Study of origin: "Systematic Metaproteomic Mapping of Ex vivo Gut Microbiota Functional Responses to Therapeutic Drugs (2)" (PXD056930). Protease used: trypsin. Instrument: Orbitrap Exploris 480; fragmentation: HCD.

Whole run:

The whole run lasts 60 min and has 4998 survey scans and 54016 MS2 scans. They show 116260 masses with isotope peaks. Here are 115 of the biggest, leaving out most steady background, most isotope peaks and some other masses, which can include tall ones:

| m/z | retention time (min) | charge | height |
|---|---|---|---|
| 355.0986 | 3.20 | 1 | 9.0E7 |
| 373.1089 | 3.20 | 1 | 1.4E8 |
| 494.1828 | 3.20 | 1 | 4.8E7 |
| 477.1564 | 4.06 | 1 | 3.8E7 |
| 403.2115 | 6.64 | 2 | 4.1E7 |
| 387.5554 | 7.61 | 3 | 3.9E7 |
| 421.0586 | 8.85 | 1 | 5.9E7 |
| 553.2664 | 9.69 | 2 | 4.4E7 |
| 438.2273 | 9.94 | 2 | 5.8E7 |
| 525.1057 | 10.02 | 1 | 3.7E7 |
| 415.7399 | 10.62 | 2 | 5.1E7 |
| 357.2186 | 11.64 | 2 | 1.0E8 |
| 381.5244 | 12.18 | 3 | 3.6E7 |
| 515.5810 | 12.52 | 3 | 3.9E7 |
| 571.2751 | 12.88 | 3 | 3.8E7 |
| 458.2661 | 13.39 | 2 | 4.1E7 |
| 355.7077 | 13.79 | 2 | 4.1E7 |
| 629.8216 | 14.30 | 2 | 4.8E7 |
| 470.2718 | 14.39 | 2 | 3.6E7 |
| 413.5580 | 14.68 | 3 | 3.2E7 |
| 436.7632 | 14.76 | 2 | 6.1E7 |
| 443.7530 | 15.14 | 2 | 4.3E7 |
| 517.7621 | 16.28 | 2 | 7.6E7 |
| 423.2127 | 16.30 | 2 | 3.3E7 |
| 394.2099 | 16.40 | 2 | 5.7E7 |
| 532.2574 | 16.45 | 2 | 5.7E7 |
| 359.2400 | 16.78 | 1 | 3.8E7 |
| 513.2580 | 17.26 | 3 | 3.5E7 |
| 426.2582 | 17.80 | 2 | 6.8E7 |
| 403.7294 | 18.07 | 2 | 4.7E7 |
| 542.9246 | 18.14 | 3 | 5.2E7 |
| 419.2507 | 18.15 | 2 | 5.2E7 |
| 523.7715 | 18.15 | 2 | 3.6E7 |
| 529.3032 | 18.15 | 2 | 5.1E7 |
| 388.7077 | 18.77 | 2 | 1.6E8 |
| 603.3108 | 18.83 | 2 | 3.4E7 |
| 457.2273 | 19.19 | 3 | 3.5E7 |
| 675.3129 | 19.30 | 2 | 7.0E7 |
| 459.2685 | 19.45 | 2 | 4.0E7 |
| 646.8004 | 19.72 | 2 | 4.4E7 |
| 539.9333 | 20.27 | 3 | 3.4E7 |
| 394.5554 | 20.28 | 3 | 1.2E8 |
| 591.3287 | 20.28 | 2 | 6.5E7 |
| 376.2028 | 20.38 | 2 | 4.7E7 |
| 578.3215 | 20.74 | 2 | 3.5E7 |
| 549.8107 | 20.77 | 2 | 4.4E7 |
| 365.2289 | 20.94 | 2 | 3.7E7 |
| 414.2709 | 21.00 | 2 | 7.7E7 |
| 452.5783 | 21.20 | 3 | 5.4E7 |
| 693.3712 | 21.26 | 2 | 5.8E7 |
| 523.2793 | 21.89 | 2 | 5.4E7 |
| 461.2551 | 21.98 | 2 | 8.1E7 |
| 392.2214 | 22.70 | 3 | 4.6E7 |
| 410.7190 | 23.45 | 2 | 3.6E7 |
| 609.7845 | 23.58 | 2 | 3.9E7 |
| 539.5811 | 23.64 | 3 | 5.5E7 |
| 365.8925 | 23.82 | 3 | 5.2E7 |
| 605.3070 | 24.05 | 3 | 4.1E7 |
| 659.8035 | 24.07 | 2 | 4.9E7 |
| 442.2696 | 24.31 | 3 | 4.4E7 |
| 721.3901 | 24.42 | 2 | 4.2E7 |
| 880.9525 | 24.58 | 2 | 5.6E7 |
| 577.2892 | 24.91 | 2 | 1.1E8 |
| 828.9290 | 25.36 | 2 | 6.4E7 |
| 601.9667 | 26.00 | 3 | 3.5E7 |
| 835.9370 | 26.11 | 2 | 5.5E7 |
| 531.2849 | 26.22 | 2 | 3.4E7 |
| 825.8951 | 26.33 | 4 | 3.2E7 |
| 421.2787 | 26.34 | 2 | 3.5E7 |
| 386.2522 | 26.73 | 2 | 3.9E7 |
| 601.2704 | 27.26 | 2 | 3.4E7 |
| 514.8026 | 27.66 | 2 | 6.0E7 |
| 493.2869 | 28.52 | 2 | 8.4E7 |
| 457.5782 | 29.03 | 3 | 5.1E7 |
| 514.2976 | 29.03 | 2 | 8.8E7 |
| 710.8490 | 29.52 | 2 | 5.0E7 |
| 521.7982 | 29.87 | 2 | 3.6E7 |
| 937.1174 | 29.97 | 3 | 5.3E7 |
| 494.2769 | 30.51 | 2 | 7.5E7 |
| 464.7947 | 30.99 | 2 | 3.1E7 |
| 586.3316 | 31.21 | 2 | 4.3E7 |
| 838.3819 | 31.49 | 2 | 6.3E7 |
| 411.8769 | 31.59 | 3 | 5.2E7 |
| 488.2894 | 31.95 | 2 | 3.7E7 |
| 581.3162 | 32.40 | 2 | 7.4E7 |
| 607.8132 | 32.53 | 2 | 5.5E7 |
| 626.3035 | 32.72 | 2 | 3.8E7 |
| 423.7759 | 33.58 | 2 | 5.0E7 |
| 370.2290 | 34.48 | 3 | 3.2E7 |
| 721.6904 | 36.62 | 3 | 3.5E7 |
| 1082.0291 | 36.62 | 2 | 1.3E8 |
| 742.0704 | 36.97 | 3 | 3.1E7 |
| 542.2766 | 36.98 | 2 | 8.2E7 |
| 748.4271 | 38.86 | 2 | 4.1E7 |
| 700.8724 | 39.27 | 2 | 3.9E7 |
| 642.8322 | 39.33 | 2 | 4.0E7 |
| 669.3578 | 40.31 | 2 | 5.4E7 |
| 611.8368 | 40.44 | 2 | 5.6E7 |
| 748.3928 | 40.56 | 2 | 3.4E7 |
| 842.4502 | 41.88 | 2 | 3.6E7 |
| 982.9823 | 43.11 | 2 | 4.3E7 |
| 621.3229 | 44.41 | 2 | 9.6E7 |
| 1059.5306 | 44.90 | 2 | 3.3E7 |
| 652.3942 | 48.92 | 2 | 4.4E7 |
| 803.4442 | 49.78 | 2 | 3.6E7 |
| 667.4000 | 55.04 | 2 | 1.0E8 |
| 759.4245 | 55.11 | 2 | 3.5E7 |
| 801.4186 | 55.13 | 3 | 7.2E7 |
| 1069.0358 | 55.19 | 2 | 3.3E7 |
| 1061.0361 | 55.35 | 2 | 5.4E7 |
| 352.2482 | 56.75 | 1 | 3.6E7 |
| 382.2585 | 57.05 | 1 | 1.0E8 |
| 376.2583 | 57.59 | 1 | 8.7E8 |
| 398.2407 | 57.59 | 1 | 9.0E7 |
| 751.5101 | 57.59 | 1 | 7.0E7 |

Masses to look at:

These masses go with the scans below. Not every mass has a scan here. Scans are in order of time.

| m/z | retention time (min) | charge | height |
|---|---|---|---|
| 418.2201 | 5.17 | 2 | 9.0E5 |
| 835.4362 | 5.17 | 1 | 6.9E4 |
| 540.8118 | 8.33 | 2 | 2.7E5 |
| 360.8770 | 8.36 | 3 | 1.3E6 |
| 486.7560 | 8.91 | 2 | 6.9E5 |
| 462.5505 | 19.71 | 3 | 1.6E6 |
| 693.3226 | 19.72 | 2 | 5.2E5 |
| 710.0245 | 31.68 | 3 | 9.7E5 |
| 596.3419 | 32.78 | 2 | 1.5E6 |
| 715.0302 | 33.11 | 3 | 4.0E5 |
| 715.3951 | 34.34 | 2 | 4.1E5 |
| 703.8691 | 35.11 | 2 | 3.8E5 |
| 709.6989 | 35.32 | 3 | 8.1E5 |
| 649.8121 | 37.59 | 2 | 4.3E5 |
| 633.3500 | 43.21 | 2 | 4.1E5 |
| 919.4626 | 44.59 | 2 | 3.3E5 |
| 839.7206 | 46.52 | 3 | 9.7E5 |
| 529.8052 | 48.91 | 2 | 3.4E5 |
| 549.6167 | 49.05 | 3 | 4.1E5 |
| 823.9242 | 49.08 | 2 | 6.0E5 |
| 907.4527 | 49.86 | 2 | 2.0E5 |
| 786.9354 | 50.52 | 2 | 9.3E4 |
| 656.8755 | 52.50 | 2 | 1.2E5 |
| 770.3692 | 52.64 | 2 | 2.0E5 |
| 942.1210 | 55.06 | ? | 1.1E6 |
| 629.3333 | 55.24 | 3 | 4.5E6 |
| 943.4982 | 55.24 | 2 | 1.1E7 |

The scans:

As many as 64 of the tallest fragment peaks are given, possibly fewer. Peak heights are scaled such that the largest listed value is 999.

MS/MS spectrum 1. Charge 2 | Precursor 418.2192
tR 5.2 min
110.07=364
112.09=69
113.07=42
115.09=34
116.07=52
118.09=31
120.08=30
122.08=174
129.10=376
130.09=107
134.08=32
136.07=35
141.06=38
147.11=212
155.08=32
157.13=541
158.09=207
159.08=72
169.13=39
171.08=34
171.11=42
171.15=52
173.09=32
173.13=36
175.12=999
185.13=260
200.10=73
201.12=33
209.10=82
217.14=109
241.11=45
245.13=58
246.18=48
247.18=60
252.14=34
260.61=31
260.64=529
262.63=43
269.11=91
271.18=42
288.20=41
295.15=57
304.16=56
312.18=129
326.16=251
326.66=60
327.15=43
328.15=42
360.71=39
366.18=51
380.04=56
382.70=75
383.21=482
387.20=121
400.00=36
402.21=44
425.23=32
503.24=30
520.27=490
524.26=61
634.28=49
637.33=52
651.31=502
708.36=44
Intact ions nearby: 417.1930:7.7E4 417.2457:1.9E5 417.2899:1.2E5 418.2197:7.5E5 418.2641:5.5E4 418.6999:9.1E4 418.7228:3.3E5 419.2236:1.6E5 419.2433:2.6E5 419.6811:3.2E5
Leading candidate: ALMHAHR (99%)
Peaks accounted for: 175.12 = y1, 312.18 = y2, 383.21 = y3, 520.27 = y4, 260.64 = y4^2+, 651.31 = y5, 326.16 = y5^2+, 382.70 = y6^2+, 185.13 = b2, 158.09 = y1-17, 295.15 = y2-17, 366.18 = y3-17, 503.24 = y4-17, 634.28 = y5-17, 157.13 = a2, 209.10 = int(HA), 217.14 = int(LM-28), 241.11 = int(MH-28), 245.13 = int(LM), 269.11 = int(MH), 110.07 = imm(H), 112.09 = imm(R-17)

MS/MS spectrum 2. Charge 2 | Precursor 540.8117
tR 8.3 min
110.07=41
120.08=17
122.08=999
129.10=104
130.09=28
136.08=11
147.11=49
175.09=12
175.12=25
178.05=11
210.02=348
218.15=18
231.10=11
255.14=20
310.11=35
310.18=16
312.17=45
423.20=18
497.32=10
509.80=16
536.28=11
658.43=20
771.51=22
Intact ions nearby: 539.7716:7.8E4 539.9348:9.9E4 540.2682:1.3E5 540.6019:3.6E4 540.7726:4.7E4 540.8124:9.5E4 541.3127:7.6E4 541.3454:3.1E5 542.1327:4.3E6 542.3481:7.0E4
Leading candidate: DGHLIVNGKK (90%)
Peaks accounted for: 147.11 = y1, 658.43 = y6, 771.51 = y7, 310.11 = b3, 423.20 = b4, 536.28 = b5, 129.10 = y1-18, 130.09 = y1-17, 110.07 = imm(H)

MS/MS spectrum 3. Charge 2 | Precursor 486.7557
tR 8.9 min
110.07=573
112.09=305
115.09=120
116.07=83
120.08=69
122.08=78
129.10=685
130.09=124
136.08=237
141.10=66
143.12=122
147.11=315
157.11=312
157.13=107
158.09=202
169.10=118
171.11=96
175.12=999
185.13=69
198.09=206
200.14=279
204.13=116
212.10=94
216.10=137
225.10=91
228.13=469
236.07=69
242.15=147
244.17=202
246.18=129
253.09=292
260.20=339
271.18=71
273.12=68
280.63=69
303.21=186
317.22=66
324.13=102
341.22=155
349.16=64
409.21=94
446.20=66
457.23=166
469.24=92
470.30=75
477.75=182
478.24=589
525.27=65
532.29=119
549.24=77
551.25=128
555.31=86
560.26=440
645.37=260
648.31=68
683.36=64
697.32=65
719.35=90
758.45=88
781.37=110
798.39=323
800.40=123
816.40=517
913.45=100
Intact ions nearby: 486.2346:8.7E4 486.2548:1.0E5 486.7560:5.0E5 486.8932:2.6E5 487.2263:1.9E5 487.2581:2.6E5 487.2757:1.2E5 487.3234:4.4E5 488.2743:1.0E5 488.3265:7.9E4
Leading candidate: RPAVMAGDR (99%)
Peaks accounted for: 175.12 = y1, 549.24 = y5, 648.31 = y6, 719.35 = y7, 816.40 = y8, 555.31 = b5, 683.36 = b7, 798.39 = b8, 157.11 = y1-18, 158.09 = y1-17, 273.12 = y2-17, 781.37 = b8-17, 477.75 = parent-18^2+, 478.24 = parent-17^2+, 112.09 = imm(R-17)

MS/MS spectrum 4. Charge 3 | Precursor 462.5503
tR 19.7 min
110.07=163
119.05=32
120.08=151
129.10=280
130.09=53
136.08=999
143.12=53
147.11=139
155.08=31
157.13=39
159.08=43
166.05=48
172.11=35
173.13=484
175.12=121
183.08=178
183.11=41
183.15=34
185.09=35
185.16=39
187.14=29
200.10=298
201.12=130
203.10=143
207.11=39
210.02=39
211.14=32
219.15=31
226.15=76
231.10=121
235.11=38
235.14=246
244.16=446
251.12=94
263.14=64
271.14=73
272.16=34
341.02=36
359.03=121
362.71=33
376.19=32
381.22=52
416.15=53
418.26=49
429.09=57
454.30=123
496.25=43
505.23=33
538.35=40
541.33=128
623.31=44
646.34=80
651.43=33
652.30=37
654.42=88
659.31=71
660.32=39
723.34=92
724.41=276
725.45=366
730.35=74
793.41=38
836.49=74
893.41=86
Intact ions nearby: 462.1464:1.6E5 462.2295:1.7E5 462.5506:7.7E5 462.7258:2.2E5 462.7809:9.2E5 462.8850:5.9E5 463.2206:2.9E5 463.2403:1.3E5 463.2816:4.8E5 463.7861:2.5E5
Leading candidate: YVTEYAYDHPK (99%)
Peaks accounted for: 147.11 = y1, 244.16 = y2, 381.22 = y3, 496.25 = y4, 659.31 = y5, 730.35 = y6, 893.41 = y7, 263.14 = b2, 129.10 = y1-18, 130.09 = y1-17, 226.15 = y2-18, 235.14 = a2, 416.15 = int(YDH), 110.07 = imm(H), 136.08 = imm(Y)

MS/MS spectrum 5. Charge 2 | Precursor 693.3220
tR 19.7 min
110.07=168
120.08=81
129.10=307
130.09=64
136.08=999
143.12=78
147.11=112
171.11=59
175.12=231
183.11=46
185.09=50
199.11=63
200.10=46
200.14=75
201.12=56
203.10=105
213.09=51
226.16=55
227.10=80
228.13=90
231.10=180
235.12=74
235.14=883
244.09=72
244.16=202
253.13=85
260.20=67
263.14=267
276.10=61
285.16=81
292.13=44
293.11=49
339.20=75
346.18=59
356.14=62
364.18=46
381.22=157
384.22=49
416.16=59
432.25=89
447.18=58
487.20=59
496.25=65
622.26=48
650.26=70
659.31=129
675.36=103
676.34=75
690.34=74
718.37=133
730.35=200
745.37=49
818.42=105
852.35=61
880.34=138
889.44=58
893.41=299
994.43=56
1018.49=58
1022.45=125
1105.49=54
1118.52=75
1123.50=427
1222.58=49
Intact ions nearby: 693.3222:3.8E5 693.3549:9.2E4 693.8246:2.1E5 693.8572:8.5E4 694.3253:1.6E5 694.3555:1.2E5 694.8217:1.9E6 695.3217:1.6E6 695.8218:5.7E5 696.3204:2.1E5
Same neutral mass as scan 4, in a different charge state and at about the same time. Shared peaks include scan 4's b2, y1, y2, y3, y4, y5, y6 and y7.
Leading candidate: YVTEYAYDHPK (99%)
Peaks accounted for: 147.11 = y1, 244.16 = y2, 381.22 = y3, 496.25 = y4, 659.31 = y5, 730.35 = y6, 893.41 = y7, 1022.45 = y8, 1123.50 = y9, 1222.58 = y10, 263.14 = b2, 364.18 = b3, 129.10 = y1-18, 130.09 = y1-17, 226.16 = y2-18, 1105.49 = y9-18, 346.18 = b3-18, 235.14 = a2, 183.11 = int(VT-18), 201.12 = int(VT), 203.10 = int(TE-28), 213.09 = int(TE-18), 231.10 = int(TE), 235.12 = int(HP), 293.11 = int(EY), 416.16 = int(YDH), 110.07 = imm(H), 136.08 = imm(Y)

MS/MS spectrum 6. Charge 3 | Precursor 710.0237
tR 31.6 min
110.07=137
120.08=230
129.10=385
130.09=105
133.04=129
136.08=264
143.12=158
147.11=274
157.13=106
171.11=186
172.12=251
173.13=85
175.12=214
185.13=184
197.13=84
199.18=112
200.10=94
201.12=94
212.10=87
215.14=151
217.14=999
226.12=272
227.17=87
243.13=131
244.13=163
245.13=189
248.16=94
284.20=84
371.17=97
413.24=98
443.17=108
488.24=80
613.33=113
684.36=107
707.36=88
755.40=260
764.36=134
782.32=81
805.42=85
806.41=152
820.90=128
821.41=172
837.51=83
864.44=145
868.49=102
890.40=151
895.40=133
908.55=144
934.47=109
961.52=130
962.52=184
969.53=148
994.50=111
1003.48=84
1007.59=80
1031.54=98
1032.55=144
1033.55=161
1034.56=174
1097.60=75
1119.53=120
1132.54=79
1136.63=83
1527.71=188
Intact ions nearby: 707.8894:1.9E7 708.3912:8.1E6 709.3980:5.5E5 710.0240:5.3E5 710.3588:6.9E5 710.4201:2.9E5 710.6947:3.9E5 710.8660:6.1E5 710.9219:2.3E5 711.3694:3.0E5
Leading candidate: MIGSVIN(+0.98)GEEQTIAAHEVTK (90%)
Peaks accounted for: 147.11 = y1, 248.16 = y2, 613.33 = y5, 684.36 = y6, 755.40 = y7, 868.49 = y8, 969.53 = y9, 1097.60 = y10, 1527.71 = y14, 764.36 = y14^2+, 820.90 = y15^2+, 245.13 = b2, 488.24 = b5, 129.10 = y1-18, 130.09 = y1-17, 371.17 = b4-18, 217.14 = a2, 226.12 = int(GSV-18), 244.13 = int(GSV), 110.07 = imm(H), 821.41 = y15^2+ 13C

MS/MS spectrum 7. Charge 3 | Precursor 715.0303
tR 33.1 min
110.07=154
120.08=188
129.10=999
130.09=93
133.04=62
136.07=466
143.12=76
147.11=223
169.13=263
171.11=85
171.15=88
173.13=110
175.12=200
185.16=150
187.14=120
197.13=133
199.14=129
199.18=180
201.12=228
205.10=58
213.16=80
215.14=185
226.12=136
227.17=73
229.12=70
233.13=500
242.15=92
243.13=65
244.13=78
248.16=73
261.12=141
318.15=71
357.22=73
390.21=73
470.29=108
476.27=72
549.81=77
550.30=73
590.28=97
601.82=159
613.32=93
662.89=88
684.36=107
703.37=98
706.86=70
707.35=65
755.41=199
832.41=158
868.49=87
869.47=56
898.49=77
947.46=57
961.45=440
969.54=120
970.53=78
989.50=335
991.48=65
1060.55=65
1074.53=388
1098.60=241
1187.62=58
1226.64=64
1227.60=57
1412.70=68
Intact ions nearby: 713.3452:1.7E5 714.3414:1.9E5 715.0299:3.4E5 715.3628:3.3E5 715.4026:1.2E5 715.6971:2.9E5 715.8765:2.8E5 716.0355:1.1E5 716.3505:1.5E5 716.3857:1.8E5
Relative to scan 6, this peptide measures about 15.02 Da heavier. The peaks in common include scan 6's y1, y2, y5, y6, y7, y8 and y9.
Leading candidate: M(+15.99)IGSVINGEEQTIAAHEVTK (99%)
Peaks accounted for: 147.11 = y1, 248.16 = y2, 476.27 = y4, 613.32 = y5, 684.36 = y6, 755.41 = y7, 868.49 = y8, 969.54 = y9, 1226.64 = y11, 1412.70 = y13, 706.86 = y13^2+, 261.12 = b2, 318.15 = b3, 129.10 = y1-18, 130.09 = y1-17, 989.50 = y19-18^2+, 197.13 = b2-64, 233.13 = a2, 226.12 = int(GSV-18), 244.13 = int(GSV), 110.07 = imm(H)
Further peaks fit a co-eluting peptide: DLKIEELAEGTGR/2 at m/z 715.88, with 175.12 = y1, 229.12 = b2, 390.21 = y4, 470.29 = b4, 703.37 = y7, 832.41 = y8, 961.45 = y9, 1074.53 = y10

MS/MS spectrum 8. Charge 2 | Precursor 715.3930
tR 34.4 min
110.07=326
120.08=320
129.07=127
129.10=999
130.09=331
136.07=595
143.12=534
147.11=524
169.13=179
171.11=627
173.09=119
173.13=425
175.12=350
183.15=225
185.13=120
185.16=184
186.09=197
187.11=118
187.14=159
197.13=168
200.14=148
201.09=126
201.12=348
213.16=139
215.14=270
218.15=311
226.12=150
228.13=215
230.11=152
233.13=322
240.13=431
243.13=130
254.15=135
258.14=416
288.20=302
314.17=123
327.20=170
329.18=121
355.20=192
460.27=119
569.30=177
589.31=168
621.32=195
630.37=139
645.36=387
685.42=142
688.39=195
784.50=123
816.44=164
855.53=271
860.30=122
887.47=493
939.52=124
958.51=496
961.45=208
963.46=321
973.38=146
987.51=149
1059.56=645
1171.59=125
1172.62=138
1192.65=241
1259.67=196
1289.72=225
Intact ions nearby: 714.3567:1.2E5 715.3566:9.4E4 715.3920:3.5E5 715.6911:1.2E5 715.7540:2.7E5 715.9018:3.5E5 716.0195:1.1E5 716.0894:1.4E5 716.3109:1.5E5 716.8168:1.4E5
Leading candidate: VASLTAAQVEEIAK (90%)
Peaks accounted for: 147.11 = y1, 218.15 = y2, 460.27 = y4, 589.31 = y5, 816.44 = y7, 887.47 = y8, 958.51 = y9, 1059.56 = y10, 1259.67 = y12, 171.11 = b2, 258.14 = b3, 129.10 = y1-18, 130.09 = y1-17, 200.14 = y2-18, 201.12 = y2-17, 240.13 = b3-18, 143.12 = a2, 314.17 = int(EIA)
Further peaks fit a co-eluting peptide: KTLLTQVAPPGVTAHVVDVAK/3 at m/z 715.42, with 685.42 = b6, 855.53 = b8, 939.52 = y9, 1192.65 = y12, 1289.72 = y13

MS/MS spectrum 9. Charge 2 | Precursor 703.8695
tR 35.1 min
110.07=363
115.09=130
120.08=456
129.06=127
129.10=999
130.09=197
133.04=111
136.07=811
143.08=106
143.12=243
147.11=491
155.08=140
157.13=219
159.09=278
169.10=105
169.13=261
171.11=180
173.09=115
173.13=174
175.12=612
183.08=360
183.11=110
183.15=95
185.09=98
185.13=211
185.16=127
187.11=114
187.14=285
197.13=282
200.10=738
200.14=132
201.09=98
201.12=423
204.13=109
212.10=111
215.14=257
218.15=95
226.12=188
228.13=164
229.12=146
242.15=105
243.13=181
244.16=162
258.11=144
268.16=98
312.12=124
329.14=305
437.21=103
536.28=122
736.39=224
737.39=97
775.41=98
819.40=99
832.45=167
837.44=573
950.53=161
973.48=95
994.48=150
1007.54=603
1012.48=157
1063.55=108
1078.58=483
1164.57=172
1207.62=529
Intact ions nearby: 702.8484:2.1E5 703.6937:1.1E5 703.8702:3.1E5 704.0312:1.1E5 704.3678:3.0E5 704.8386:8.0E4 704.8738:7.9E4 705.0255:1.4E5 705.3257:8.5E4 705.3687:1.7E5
Leading candidate: AQEAGITTVVFDR (99%)
Peaks accounted for: 175.12 = y1, 437.21 = y3, 536.28 = y4, 736.39 = y6, 837.44 = y7, 950.53 = y8, 1007.54 = y9, 1078.58 = y10, 1207.62 = y11, 200.10 = b2, 329.14 = b3, 183.08 = b2-17, 312.12 = b3-17, 242.15 = int(AGI), 258.11 = int(EAG), 120.08 = imm(F)

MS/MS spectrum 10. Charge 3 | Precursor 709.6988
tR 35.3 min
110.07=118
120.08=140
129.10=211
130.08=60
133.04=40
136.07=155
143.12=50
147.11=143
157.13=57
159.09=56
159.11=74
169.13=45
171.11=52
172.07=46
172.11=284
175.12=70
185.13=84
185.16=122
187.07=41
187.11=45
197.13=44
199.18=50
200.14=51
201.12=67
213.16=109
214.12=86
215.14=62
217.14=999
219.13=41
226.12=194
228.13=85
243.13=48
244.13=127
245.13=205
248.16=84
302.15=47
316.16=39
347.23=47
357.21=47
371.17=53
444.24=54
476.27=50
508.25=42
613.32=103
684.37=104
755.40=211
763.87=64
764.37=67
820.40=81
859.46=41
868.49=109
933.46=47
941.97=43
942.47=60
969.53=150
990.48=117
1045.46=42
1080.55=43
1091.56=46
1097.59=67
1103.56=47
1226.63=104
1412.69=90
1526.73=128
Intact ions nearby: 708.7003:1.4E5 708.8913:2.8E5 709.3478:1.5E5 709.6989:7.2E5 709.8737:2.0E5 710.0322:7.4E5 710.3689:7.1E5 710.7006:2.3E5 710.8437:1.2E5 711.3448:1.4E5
Relative to scan 6, this peptide measures about 0.97 Da lighter. Shared peaks include scan 6's y1, y2, y5, y6, y7, y8, y9 and y10. Moved by the same mass, divided by the ion's charge: that scan's y14 to 1526.73, y14^2+ to 763.87, y15^2+ to 820.40.
Leading candidate: MIGSVINGEEQTIAAHEVTK (99%)
Peaks accounted for: 147.11 = y1, 248.16 = y2, 347.23 = y3, 476.27 = y4, 613.32 = y5, 684.37 = y6, 755.40 = y7, 868.49 = y8, 969.53 = y9, 1097.59 = y10, 1226.63 = y11, 1412.69 = y13, 1526.73 = y14, 763.87 = y14^2+, 820.40 = y15^2+, 941.97 = y18^2+, 245.13 = b2, 302.15 = b3, 129.10 = y1-18, 130.08 = y1-17, 1080.55 = y10-17, 933.46 = y18-17^2+, 371.17 = b4-18, 217.14 = a2, 143.12 = int(IG-28), 157.13 = int(IA-28), 159.11 = int(SV-28), 171.11 = int(IG), 172.07 = int(NG), 185.13 = int(IA), 185.16 = int(VI-28), 187.07 = int(GE), 187.11 = int(SV), 197.13 = int(TI-18), 200.14 = int(IN-28), 201.12 = int(VT), 213.16 = int(VI), 215.14 = int(TI), 226.12 = int(GSV-18), 228.13 = int(IN), 244.13 = int(GSV), 357.21 = int(IGSV), 110.07 = imm(H), 764.37 = y14^2+ 13C, 942.47 = y18^2+ 13C

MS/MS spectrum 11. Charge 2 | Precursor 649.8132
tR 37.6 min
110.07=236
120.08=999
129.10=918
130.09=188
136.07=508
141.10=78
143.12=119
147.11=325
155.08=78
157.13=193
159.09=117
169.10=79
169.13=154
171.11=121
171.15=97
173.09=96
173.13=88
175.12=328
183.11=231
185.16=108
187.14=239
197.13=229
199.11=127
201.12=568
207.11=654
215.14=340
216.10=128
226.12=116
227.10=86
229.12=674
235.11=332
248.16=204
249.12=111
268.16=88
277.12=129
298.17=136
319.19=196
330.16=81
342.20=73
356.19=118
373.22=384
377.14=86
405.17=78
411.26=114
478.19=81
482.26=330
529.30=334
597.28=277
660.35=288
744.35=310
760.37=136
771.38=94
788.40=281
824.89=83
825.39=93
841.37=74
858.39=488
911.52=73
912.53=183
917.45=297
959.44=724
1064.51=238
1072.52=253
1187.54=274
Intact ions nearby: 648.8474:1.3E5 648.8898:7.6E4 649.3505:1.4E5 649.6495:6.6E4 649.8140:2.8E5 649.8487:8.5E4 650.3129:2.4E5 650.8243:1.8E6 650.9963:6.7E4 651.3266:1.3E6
Leading candidate: SFFEQMGVPTR (99%)
Peaks accounted for: 175.12 = y1, 373.22 = y3, 529.30 = y5, 660.35 = y6, 788.40 = y7, 917.45 = y8, 1064.51 = y9, 235.11 = b2, 356.19 = y3-17, 771.38 = y7-17, 597.28 = y10-18^2+, 207.11 = a2, 298.17 = int(VPT), 120.08 = imm(F)

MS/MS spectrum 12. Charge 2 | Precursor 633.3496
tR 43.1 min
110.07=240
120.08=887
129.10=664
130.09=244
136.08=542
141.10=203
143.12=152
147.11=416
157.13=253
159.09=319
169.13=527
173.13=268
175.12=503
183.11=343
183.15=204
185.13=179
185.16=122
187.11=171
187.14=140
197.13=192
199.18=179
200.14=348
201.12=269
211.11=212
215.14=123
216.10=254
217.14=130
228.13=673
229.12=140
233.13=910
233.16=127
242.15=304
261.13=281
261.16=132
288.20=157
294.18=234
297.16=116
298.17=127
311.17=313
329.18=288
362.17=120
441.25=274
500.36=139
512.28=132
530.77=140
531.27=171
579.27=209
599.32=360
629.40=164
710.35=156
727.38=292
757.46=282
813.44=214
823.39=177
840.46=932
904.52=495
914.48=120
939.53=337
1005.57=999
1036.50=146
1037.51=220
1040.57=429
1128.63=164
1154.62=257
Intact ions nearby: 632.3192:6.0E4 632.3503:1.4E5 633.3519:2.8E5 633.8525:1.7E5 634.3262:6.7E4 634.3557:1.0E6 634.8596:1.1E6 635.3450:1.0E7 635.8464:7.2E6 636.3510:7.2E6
Leading candidate: M(+15.99)ITFQEVILR (99%)
Peaks accounted for: 175.12 = y1, 288.20 = y2, 500.36 = y4, 629.40 = y5, 757.46 = y6, 904.52 = y7, 1005.57 = y8, 261.13 = b2, 362.17 = b3, 197.13 = b2-64, 298.17 = b3-64, 233.13 = a2, 120.08 = imm(F)

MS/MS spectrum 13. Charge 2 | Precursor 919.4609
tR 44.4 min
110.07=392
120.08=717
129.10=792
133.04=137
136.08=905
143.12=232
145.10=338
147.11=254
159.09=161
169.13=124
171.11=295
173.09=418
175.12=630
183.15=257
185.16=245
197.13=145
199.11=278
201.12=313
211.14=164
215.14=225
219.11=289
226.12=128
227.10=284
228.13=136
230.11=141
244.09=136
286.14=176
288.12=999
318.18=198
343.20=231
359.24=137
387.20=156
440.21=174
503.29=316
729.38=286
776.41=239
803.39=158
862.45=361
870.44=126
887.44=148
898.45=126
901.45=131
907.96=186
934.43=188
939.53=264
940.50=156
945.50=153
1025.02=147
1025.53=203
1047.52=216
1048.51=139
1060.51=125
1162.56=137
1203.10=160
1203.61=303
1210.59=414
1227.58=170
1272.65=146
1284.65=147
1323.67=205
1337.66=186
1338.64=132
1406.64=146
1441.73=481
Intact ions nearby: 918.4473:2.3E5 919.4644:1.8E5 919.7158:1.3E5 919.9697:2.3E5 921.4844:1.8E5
Leading candidate: DGLTQIYLMNAN(+0.98)GTGLR (85%); DGLTQIYLMN(+0.98)ANGTGLR (10%)
Peaks accounted for (best match): 175.12 = y1, 503.29 = y5, 803.39 = y8, 934.43 = y9, 1047.52 = y10, 1210.59 = y11, 1323.67 = y12, 286.14 = b3, 887.44 = b8-17, 244.09 = int(AN(+0.98)G), 136.08 = imm(Y)

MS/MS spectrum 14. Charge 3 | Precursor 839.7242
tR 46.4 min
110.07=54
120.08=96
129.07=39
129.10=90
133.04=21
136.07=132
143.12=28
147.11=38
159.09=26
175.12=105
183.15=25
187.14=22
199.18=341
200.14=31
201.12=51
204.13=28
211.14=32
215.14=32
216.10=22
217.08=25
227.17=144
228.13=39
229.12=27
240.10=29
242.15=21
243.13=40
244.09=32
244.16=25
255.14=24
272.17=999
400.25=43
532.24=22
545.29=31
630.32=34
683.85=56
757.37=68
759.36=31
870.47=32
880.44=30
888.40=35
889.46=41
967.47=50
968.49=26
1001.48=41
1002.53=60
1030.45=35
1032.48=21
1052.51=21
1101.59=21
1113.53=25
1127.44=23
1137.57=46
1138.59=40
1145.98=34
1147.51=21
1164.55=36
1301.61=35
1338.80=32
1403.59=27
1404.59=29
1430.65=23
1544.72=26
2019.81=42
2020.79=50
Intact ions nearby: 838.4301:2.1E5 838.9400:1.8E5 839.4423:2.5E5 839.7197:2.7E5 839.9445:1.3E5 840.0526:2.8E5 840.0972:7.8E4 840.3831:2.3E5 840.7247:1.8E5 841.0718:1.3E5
Leading candidate: IIEQDDEMLEHYLEEGSVDPR (99%)
Peaks accounted for: 175.12 = y1, 272.17 = y2, 630.32 = y6, 759.36 = y7, 888.40 = y8, 1001.48 = y9, 1164.55 = y10, 1301.61 = y11, 1430.65 = y12, 1145.98 = y19^2+, 227.17 = b2, 255.14 = y2-17, 1147.51 = y10-17, 199.18 = a2, 215.14 = int(IE-28), 216.10 = int(QD-28), 243.13 = int(IE), 244.09 = int(QD), 110.07 = imm(H), 136.07 = imm(Y)

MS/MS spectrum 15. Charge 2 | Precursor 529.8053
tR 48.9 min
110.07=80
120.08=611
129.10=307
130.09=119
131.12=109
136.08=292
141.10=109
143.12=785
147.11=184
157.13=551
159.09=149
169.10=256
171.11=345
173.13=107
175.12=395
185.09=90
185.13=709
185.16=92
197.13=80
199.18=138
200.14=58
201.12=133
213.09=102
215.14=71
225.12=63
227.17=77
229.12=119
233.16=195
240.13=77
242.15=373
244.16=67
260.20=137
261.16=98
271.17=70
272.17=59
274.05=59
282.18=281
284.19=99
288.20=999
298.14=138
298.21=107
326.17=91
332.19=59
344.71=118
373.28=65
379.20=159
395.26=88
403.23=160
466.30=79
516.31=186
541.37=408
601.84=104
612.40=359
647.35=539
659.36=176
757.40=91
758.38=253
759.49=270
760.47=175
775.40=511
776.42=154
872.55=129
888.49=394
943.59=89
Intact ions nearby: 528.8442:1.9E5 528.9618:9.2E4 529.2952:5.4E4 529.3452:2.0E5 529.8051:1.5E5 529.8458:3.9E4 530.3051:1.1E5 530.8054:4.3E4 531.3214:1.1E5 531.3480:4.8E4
Leading candidate: GIIQMLDLR (99%)
Peaks accounted for: 175.12 = y1, 288.20 = y2, 403.23 = y3, 516.31 = y4, 647.35 = y5, 775.40 = y6, 888.49 = y7, 171.11 = b2, 284.19 = b3, 271.17 = y2-17, 757.40 = y6-18, 758.38 = y6-17, 379.20 = y6-18^2+, 143.12 = a2
Further peaks fit a co-eluting peptide: LALFAPALLK/2 at m/z 528.84, with 147.11 = y1, 185.13 = b2, 260.20 = y2, 298.21 = b3, 373.28 = y3, 541.37 = y5, 612.40 = y6, 872.55 = y8, 943.59 = y9

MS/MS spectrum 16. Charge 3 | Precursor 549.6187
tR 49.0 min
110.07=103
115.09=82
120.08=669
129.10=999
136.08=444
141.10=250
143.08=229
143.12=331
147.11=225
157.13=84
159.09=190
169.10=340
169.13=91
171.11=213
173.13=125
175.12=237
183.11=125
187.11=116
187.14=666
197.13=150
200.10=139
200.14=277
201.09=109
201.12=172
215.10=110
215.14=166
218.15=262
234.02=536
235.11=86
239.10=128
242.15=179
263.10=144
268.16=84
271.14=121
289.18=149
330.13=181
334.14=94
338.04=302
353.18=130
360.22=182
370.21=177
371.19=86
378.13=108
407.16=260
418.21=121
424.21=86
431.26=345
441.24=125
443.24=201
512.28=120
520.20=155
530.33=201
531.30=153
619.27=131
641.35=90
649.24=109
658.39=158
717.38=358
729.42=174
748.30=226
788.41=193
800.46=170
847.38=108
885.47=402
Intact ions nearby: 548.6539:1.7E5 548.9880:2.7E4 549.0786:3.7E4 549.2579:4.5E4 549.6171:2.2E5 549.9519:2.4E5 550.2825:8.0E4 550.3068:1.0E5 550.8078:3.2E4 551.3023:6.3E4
Leading candidate: VDDFAAEVAAQVAAAKA (99%)
Peaks accounted for: 218.15 = y2, 289.18 = y3, 360.22 = y4, 431.26 = y5, 530.33 = y6, 658.39 = y7, 729.42 = y8, 800.46 = y9, 215.10 = b2, 330.13 = b3, 619.27 = b6, 847.38 = b8, 200.14 = y2-18, 201.12 = y2-17, 641.35 = y7-17, 187.11 = a2, 242.15 = int(VAA), 271.14 = int(AAQ), 334.14 = int(DFA), 370.21 = int(VAAQ), 371.19 = int(AAEV), 378.13 = int(DDF), 120.08 = imm(F)

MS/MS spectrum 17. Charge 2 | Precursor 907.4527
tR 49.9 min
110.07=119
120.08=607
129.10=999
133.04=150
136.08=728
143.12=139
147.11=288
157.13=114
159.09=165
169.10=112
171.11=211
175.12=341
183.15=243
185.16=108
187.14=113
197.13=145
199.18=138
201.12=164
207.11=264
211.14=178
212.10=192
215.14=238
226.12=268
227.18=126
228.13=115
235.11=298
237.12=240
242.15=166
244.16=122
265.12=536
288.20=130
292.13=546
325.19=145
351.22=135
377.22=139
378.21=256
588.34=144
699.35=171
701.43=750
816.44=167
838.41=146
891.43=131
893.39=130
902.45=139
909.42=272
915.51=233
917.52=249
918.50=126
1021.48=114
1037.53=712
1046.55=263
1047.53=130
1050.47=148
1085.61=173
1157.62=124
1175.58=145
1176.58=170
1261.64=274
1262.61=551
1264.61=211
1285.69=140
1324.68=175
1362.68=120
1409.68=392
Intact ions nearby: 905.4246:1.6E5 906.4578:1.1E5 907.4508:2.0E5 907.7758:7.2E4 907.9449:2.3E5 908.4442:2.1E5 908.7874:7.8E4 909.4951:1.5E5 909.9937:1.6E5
Leading candidate: AYGLFSEESELAQTLR (99%)
Peaks accounted for: 175.12 = y1, 288.20 = y2, 588.34 = y5, 701.43 = y6, 1046.55 = y9, 1175.58 = y10, 1262.61 = y11, 1409.68 = y12, 235.11 = b2, 292.13 = b3, 207.11 = a2, 120.08 = imm(F), 136.08 = imm(Y), 1176.58 = y10 13C

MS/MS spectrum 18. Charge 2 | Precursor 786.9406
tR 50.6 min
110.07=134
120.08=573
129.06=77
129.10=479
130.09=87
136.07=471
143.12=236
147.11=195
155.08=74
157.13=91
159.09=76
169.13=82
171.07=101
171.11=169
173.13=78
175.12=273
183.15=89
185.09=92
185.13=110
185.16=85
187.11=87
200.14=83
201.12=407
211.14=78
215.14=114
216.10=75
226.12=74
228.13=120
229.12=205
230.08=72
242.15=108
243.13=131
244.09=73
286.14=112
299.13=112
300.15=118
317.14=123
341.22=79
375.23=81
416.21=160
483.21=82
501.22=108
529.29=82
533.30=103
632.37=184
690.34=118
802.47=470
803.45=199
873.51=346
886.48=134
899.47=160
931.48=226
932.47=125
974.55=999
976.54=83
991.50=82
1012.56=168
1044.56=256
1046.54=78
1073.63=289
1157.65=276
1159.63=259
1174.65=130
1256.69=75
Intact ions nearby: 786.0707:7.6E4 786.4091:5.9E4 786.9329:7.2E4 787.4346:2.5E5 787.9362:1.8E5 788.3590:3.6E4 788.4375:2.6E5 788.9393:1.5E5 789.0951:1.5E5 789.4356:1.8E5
Leading candidate: STQVLLQIAEDTVR (90%)
Peaks accounted for: 175.12 = y1, 375.23 = y3, 690.34 = y6, 931.48 = y8, 1044.56 = y9, 1157.65 = y10, 317.14 = b3, 416.21 = b4, 529.29 = b5, 171.07 = b2-18, 299.13 = b3-18

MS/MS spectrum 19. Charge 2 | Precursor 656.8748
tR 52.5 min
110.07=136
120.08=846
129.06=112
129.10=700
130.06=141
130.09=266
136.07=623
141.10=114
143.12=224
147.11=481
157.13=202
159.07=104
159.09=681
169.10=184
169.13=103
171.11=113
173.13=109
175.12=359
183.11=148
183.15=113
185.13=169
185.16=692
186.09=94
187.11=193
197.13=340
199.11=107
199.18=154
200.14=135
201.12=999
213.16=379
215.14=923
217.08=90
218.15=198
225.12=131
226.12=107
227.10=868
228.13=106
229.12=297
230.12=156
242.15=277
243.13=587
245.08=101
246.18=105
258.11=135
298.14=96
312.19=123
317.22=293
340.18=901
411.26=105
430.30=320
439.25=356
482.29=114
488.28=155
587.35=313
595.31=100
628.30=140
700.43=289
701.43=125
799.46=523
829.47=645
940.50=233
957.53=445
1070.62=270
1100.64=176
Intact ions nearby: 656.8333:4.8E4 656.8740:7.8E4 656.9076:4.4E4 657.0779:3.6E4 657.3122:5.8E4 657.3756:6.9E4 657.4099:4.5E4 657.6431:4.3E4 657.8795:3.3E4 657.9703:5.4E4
Leading candidate: ELLQEIVEIAR (99%)
Peaks accounted for: 175.12 = y1, 488.28 = y4, 587.35 = y5, 700.43 = y6, 829.47 = y7, 957.53 = y8, 1070.62 = y9, 243.13 = b2, 940.50 = y8-17, 225.12 = b2-18, 595.31 = b5-18, 215.14 = a2

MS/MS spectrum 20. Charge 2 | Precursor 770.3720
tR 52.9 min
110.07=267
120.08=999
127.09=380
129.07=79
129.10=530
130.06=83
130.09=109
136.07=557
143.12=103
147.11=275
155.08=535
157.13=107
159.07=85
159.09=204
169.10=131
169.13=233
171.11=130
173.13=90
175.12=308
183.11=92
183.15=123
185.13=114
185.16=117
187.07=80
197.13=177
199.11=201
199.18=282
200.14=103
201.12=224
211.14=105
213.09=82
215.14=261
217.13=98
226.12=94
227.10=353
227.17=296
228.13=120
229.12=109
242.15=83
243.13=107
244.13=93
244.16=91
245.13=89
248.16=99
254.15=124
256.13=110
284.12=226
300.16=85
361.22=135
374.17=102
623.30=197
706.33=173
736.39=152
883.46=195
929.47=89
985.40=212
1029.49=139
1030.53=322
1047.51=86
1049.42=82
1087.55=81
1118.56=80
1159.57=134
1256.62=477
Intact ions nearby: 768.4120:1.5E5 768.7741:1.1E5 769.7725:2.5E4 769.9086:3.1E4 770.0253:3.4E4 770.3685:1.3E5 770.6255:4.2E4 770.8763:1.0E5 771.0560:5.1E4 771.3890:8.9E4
Leading candidate: GPEPEFFIFDSVR (99%)
Peaks accounted for: 175.12 = y1, 361.22 = y3, 736.39 = y6, 883.46 = y7, 1030.53 = y8, 1159.57 = y9, 1256.62 = y10, 155.08 = b2, 284.12 = b3, 127.09 = a2, 256.13 = a3, 374.17 = int(PEF), 120.08 = imm(F)

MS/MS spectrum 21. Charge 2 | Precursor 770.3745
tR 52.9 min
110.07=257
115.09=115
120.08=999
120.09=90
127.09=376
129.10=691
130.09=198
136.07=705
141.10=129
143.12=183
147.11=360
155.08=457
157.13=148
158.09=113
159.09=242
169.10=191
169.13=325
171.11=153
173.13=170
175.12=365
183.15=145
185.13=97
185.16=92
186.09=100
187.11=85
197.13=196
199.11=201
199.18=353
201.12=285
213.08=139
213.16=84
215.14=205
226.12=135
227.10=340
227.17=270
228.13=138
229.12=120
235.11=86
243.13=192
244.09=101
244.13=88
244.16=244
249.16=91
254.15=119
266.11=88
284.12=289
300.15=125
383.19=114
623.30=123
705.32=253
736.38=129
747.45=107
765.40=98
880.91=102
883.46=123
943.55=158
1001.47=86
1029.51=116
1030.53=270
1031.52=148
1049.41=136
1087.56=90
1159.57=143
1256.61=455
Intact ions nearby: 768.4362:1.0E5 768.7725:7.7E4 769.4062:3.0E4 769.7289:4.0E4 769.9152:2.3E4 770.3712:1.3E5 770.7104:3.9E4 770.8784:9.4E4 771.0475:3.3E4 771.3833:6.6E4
Same precursor as scan 20 and at about the same time. Recurring here: that scan's b2, b3, y1, y6, y7, y8, y9 and y10.
Leading candidate: GPEPEFFIFDSVR (99%)
Peaks accounted for: 175.12 = y1, 623.30 = y5, 736.38 = y6, 883.46 = y7, 1030.53 = y8, 1159.57 = y9, 1256.61 = y10, 155.08 = b2, 284.12 = b3, 158.09 = y1-17, 266.11 = b3-18, 127.09 = a2, 120.08 = imm(F)

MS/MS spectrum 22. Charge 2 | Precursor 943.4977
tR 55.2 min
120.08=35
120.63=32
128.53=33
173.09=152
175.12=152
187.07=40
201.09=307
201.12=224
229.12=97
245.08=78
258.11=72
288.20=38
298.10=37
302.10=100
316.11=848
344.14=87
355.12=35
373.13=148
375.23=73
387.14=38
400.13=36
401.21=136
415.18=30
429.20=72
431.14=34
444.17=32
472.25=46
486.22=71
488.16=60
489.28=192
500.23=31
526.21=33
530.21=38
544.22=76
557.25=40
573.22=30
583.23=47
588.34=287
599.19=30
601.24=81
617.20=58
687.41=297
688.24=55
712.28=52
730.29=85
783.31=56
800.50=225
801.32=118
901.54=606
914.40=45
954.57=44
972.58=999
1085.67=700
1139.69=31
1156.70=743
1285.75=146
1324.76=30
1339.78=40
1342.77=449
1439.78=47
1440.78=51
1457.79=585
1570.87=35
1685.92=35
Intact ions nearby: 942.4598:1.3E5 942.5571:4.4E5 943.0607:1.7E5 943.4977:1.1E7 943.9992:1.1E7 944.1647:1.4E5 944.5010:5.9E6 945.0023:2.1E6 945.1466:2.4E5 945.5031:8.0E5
Leading candidate: AEDIDGEALATLVVNSIR (99%)
Peaks accounted for: 175.12 = y1, 288.20 = y2, 375.23 = y3, 489.28 = y4, 588.34 = y5, 687.41 = y6, 800.50 = y7, 901.54 = y8, 972.58 = y9, 1085.67 = y10, 1156.70 = y11, 1285.75 = y12, 1342.77 = y13, 1457.79 = y14, 1570.87 = y15, 201.09 = b2, 316.11 = b3, 429.20 = b4, 544.22 = b5, 601.24 = b6, 730.29 = b7, 801.32 = b8, 914.40 = b9, 472.25 = y4-17, 954.57 = y9-18, 1324.76 = y13-18, 1439.78 = y14-18, 1440.78 = y14-17, 298.10 = b3-18, 526.21 = b5-18, 583.23 = b6-18, 712.28 = b7-18, 783.31 = b8-18, 173.09 = a2, 187.07 = int(GE), 201.12 = int(SI), 229.12 = int(DI), 245.08 = int(ED), 258.11 = int(GEA), 302.10 = int(DGE), 344.14 = int(DID), 373.13 = int(DGEA), 415.18 = int(IDGE)

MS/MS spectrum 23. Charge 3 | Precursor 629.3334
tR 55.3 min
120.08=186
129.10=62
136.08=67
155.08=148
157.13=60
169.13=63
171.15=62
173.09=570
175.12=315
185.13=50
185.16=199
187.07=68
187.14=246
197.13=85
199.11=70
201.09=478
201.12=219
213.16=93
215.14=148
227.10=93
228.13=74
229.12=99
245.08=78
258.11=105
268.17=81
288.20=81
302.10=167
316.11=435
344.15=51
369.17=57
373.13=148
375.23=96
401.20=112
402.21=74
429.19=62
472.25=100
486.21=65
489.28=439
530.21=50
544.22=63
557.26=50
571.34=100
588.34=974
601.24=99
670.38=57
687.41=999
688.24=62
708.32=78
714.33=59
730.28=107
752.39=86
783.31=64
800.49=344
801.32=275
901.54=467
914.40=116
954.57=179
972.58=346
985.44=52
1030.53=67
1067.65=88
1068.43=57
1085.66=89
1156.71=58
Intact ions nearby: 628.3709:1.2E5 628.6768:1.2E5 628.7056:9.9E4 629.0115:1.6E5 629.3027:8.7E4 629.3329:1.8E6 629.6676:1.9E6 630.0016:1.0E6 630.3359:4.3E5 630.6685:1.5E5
Same neutral mass as scan 22, at another charge and at about the same time. The peaks in common include scan 22's y3, y4, y5, y6, y7, y8, y9 and y10.
Leading candidate: AEDIDGEALATLVVNSIR (99%)
Peaks accounted for: 175.12 = y1, 288.20 = y2, 375.23 = y3, 489.28 = y4, 588.34 = y5, 687.41 = y6, 800.49 = y7, 901.54 = y8, 972.58 = y9, 1085.66 = y10, 201.09 = b2, 316.11 = b3, 429.19 = b4, 544.22 = b5, 601.24 = b6, 730.28 = b7, 801.32 = b8, 914.40 = b9, 985.44 = b10, 472.25 = y4-17, 670.38 = y6-17, 954.57 = y9-18, 1067.65 = y10-18, 783.31 = b8-18, 173.09 = a2, 401.20 = a4, 157.13 = int(AL-28), 185.13 = int(AL), 185.16 = int(LV-28), 187.07 = int(GE), 187.14 = int(TL-28), 197.13 = int(TL-18), 201.12 = int(SI), 213.16 = int(LV), 215.14 = int(TL), 229.12 = int(DI), 245.08 = int(ED), 258.11 = int(GEA), 302.10 = int(DGE), 344.15 = int(DID), 373.13 = int(DGEA)

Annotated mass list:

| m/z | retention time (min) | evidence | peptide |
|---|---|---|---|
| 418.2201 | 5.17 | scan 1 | ALMHAHR |
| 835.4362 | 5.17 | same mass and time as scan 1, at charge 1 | ALMHAHR |
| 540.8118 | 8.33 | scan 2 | DGHLIVNGKK |
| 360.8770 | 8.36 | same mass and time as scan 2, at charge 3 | DGHLIVNGKK |
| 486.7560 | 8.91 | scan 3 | RPAVMAGDR |
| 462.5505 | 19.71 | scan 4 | YVTEYAYDHPK |
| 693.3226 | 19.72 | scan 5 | YVTEYAYDHPK |
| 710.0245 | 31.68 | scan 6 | MIGSVIN(+0.98)GEEQTIAAHEVTK |
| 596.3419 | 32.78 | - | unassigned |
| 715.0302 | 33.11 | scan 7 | M(+15.99)IGSVINGEEQTIAAHEVTK |
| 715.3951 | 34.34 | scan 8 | VASLTAAQVEEIAK |
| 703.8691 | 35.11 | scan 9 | AQEAGITTVVFDR |
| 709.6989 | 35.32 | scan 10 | MIGSVINGEEQTIAAHEVTK |
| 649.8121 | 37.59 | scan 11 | SFFEQMGVPTR |
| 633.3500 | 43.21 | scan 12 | M(+15.99)ITFQEVILR |
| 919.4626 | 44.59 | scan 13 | DGLTQIYLMNAN(+0.98)GTGLR (site uncertain) |
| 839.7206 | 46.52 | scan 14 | IIEQDDEMLEHYLEEGSVDPR |
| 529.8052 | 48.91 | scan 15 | GIIQMLDLR |
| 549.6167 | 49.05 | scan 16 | VDDFAAEVAAQVAAAKA |
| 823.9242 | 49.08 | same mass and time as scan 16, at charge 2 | VDDFAAEVAAQVAAAKA |
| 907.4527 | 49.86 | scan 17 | AYGLFSEESELAQTLR |
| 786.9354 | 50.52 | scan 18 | STQVLLQIAEDTVR |
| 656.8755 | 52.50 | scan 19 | ELLQEIVEIAR |
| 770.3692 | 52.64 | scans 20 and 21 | GPEPEFFIFDSVR |
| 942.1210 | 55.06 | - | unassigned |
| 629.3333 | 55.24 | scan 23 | AEDIDGEALATLVVNSIR |
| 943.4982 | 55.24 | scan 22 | AEDIDGEALATLVVNSIR |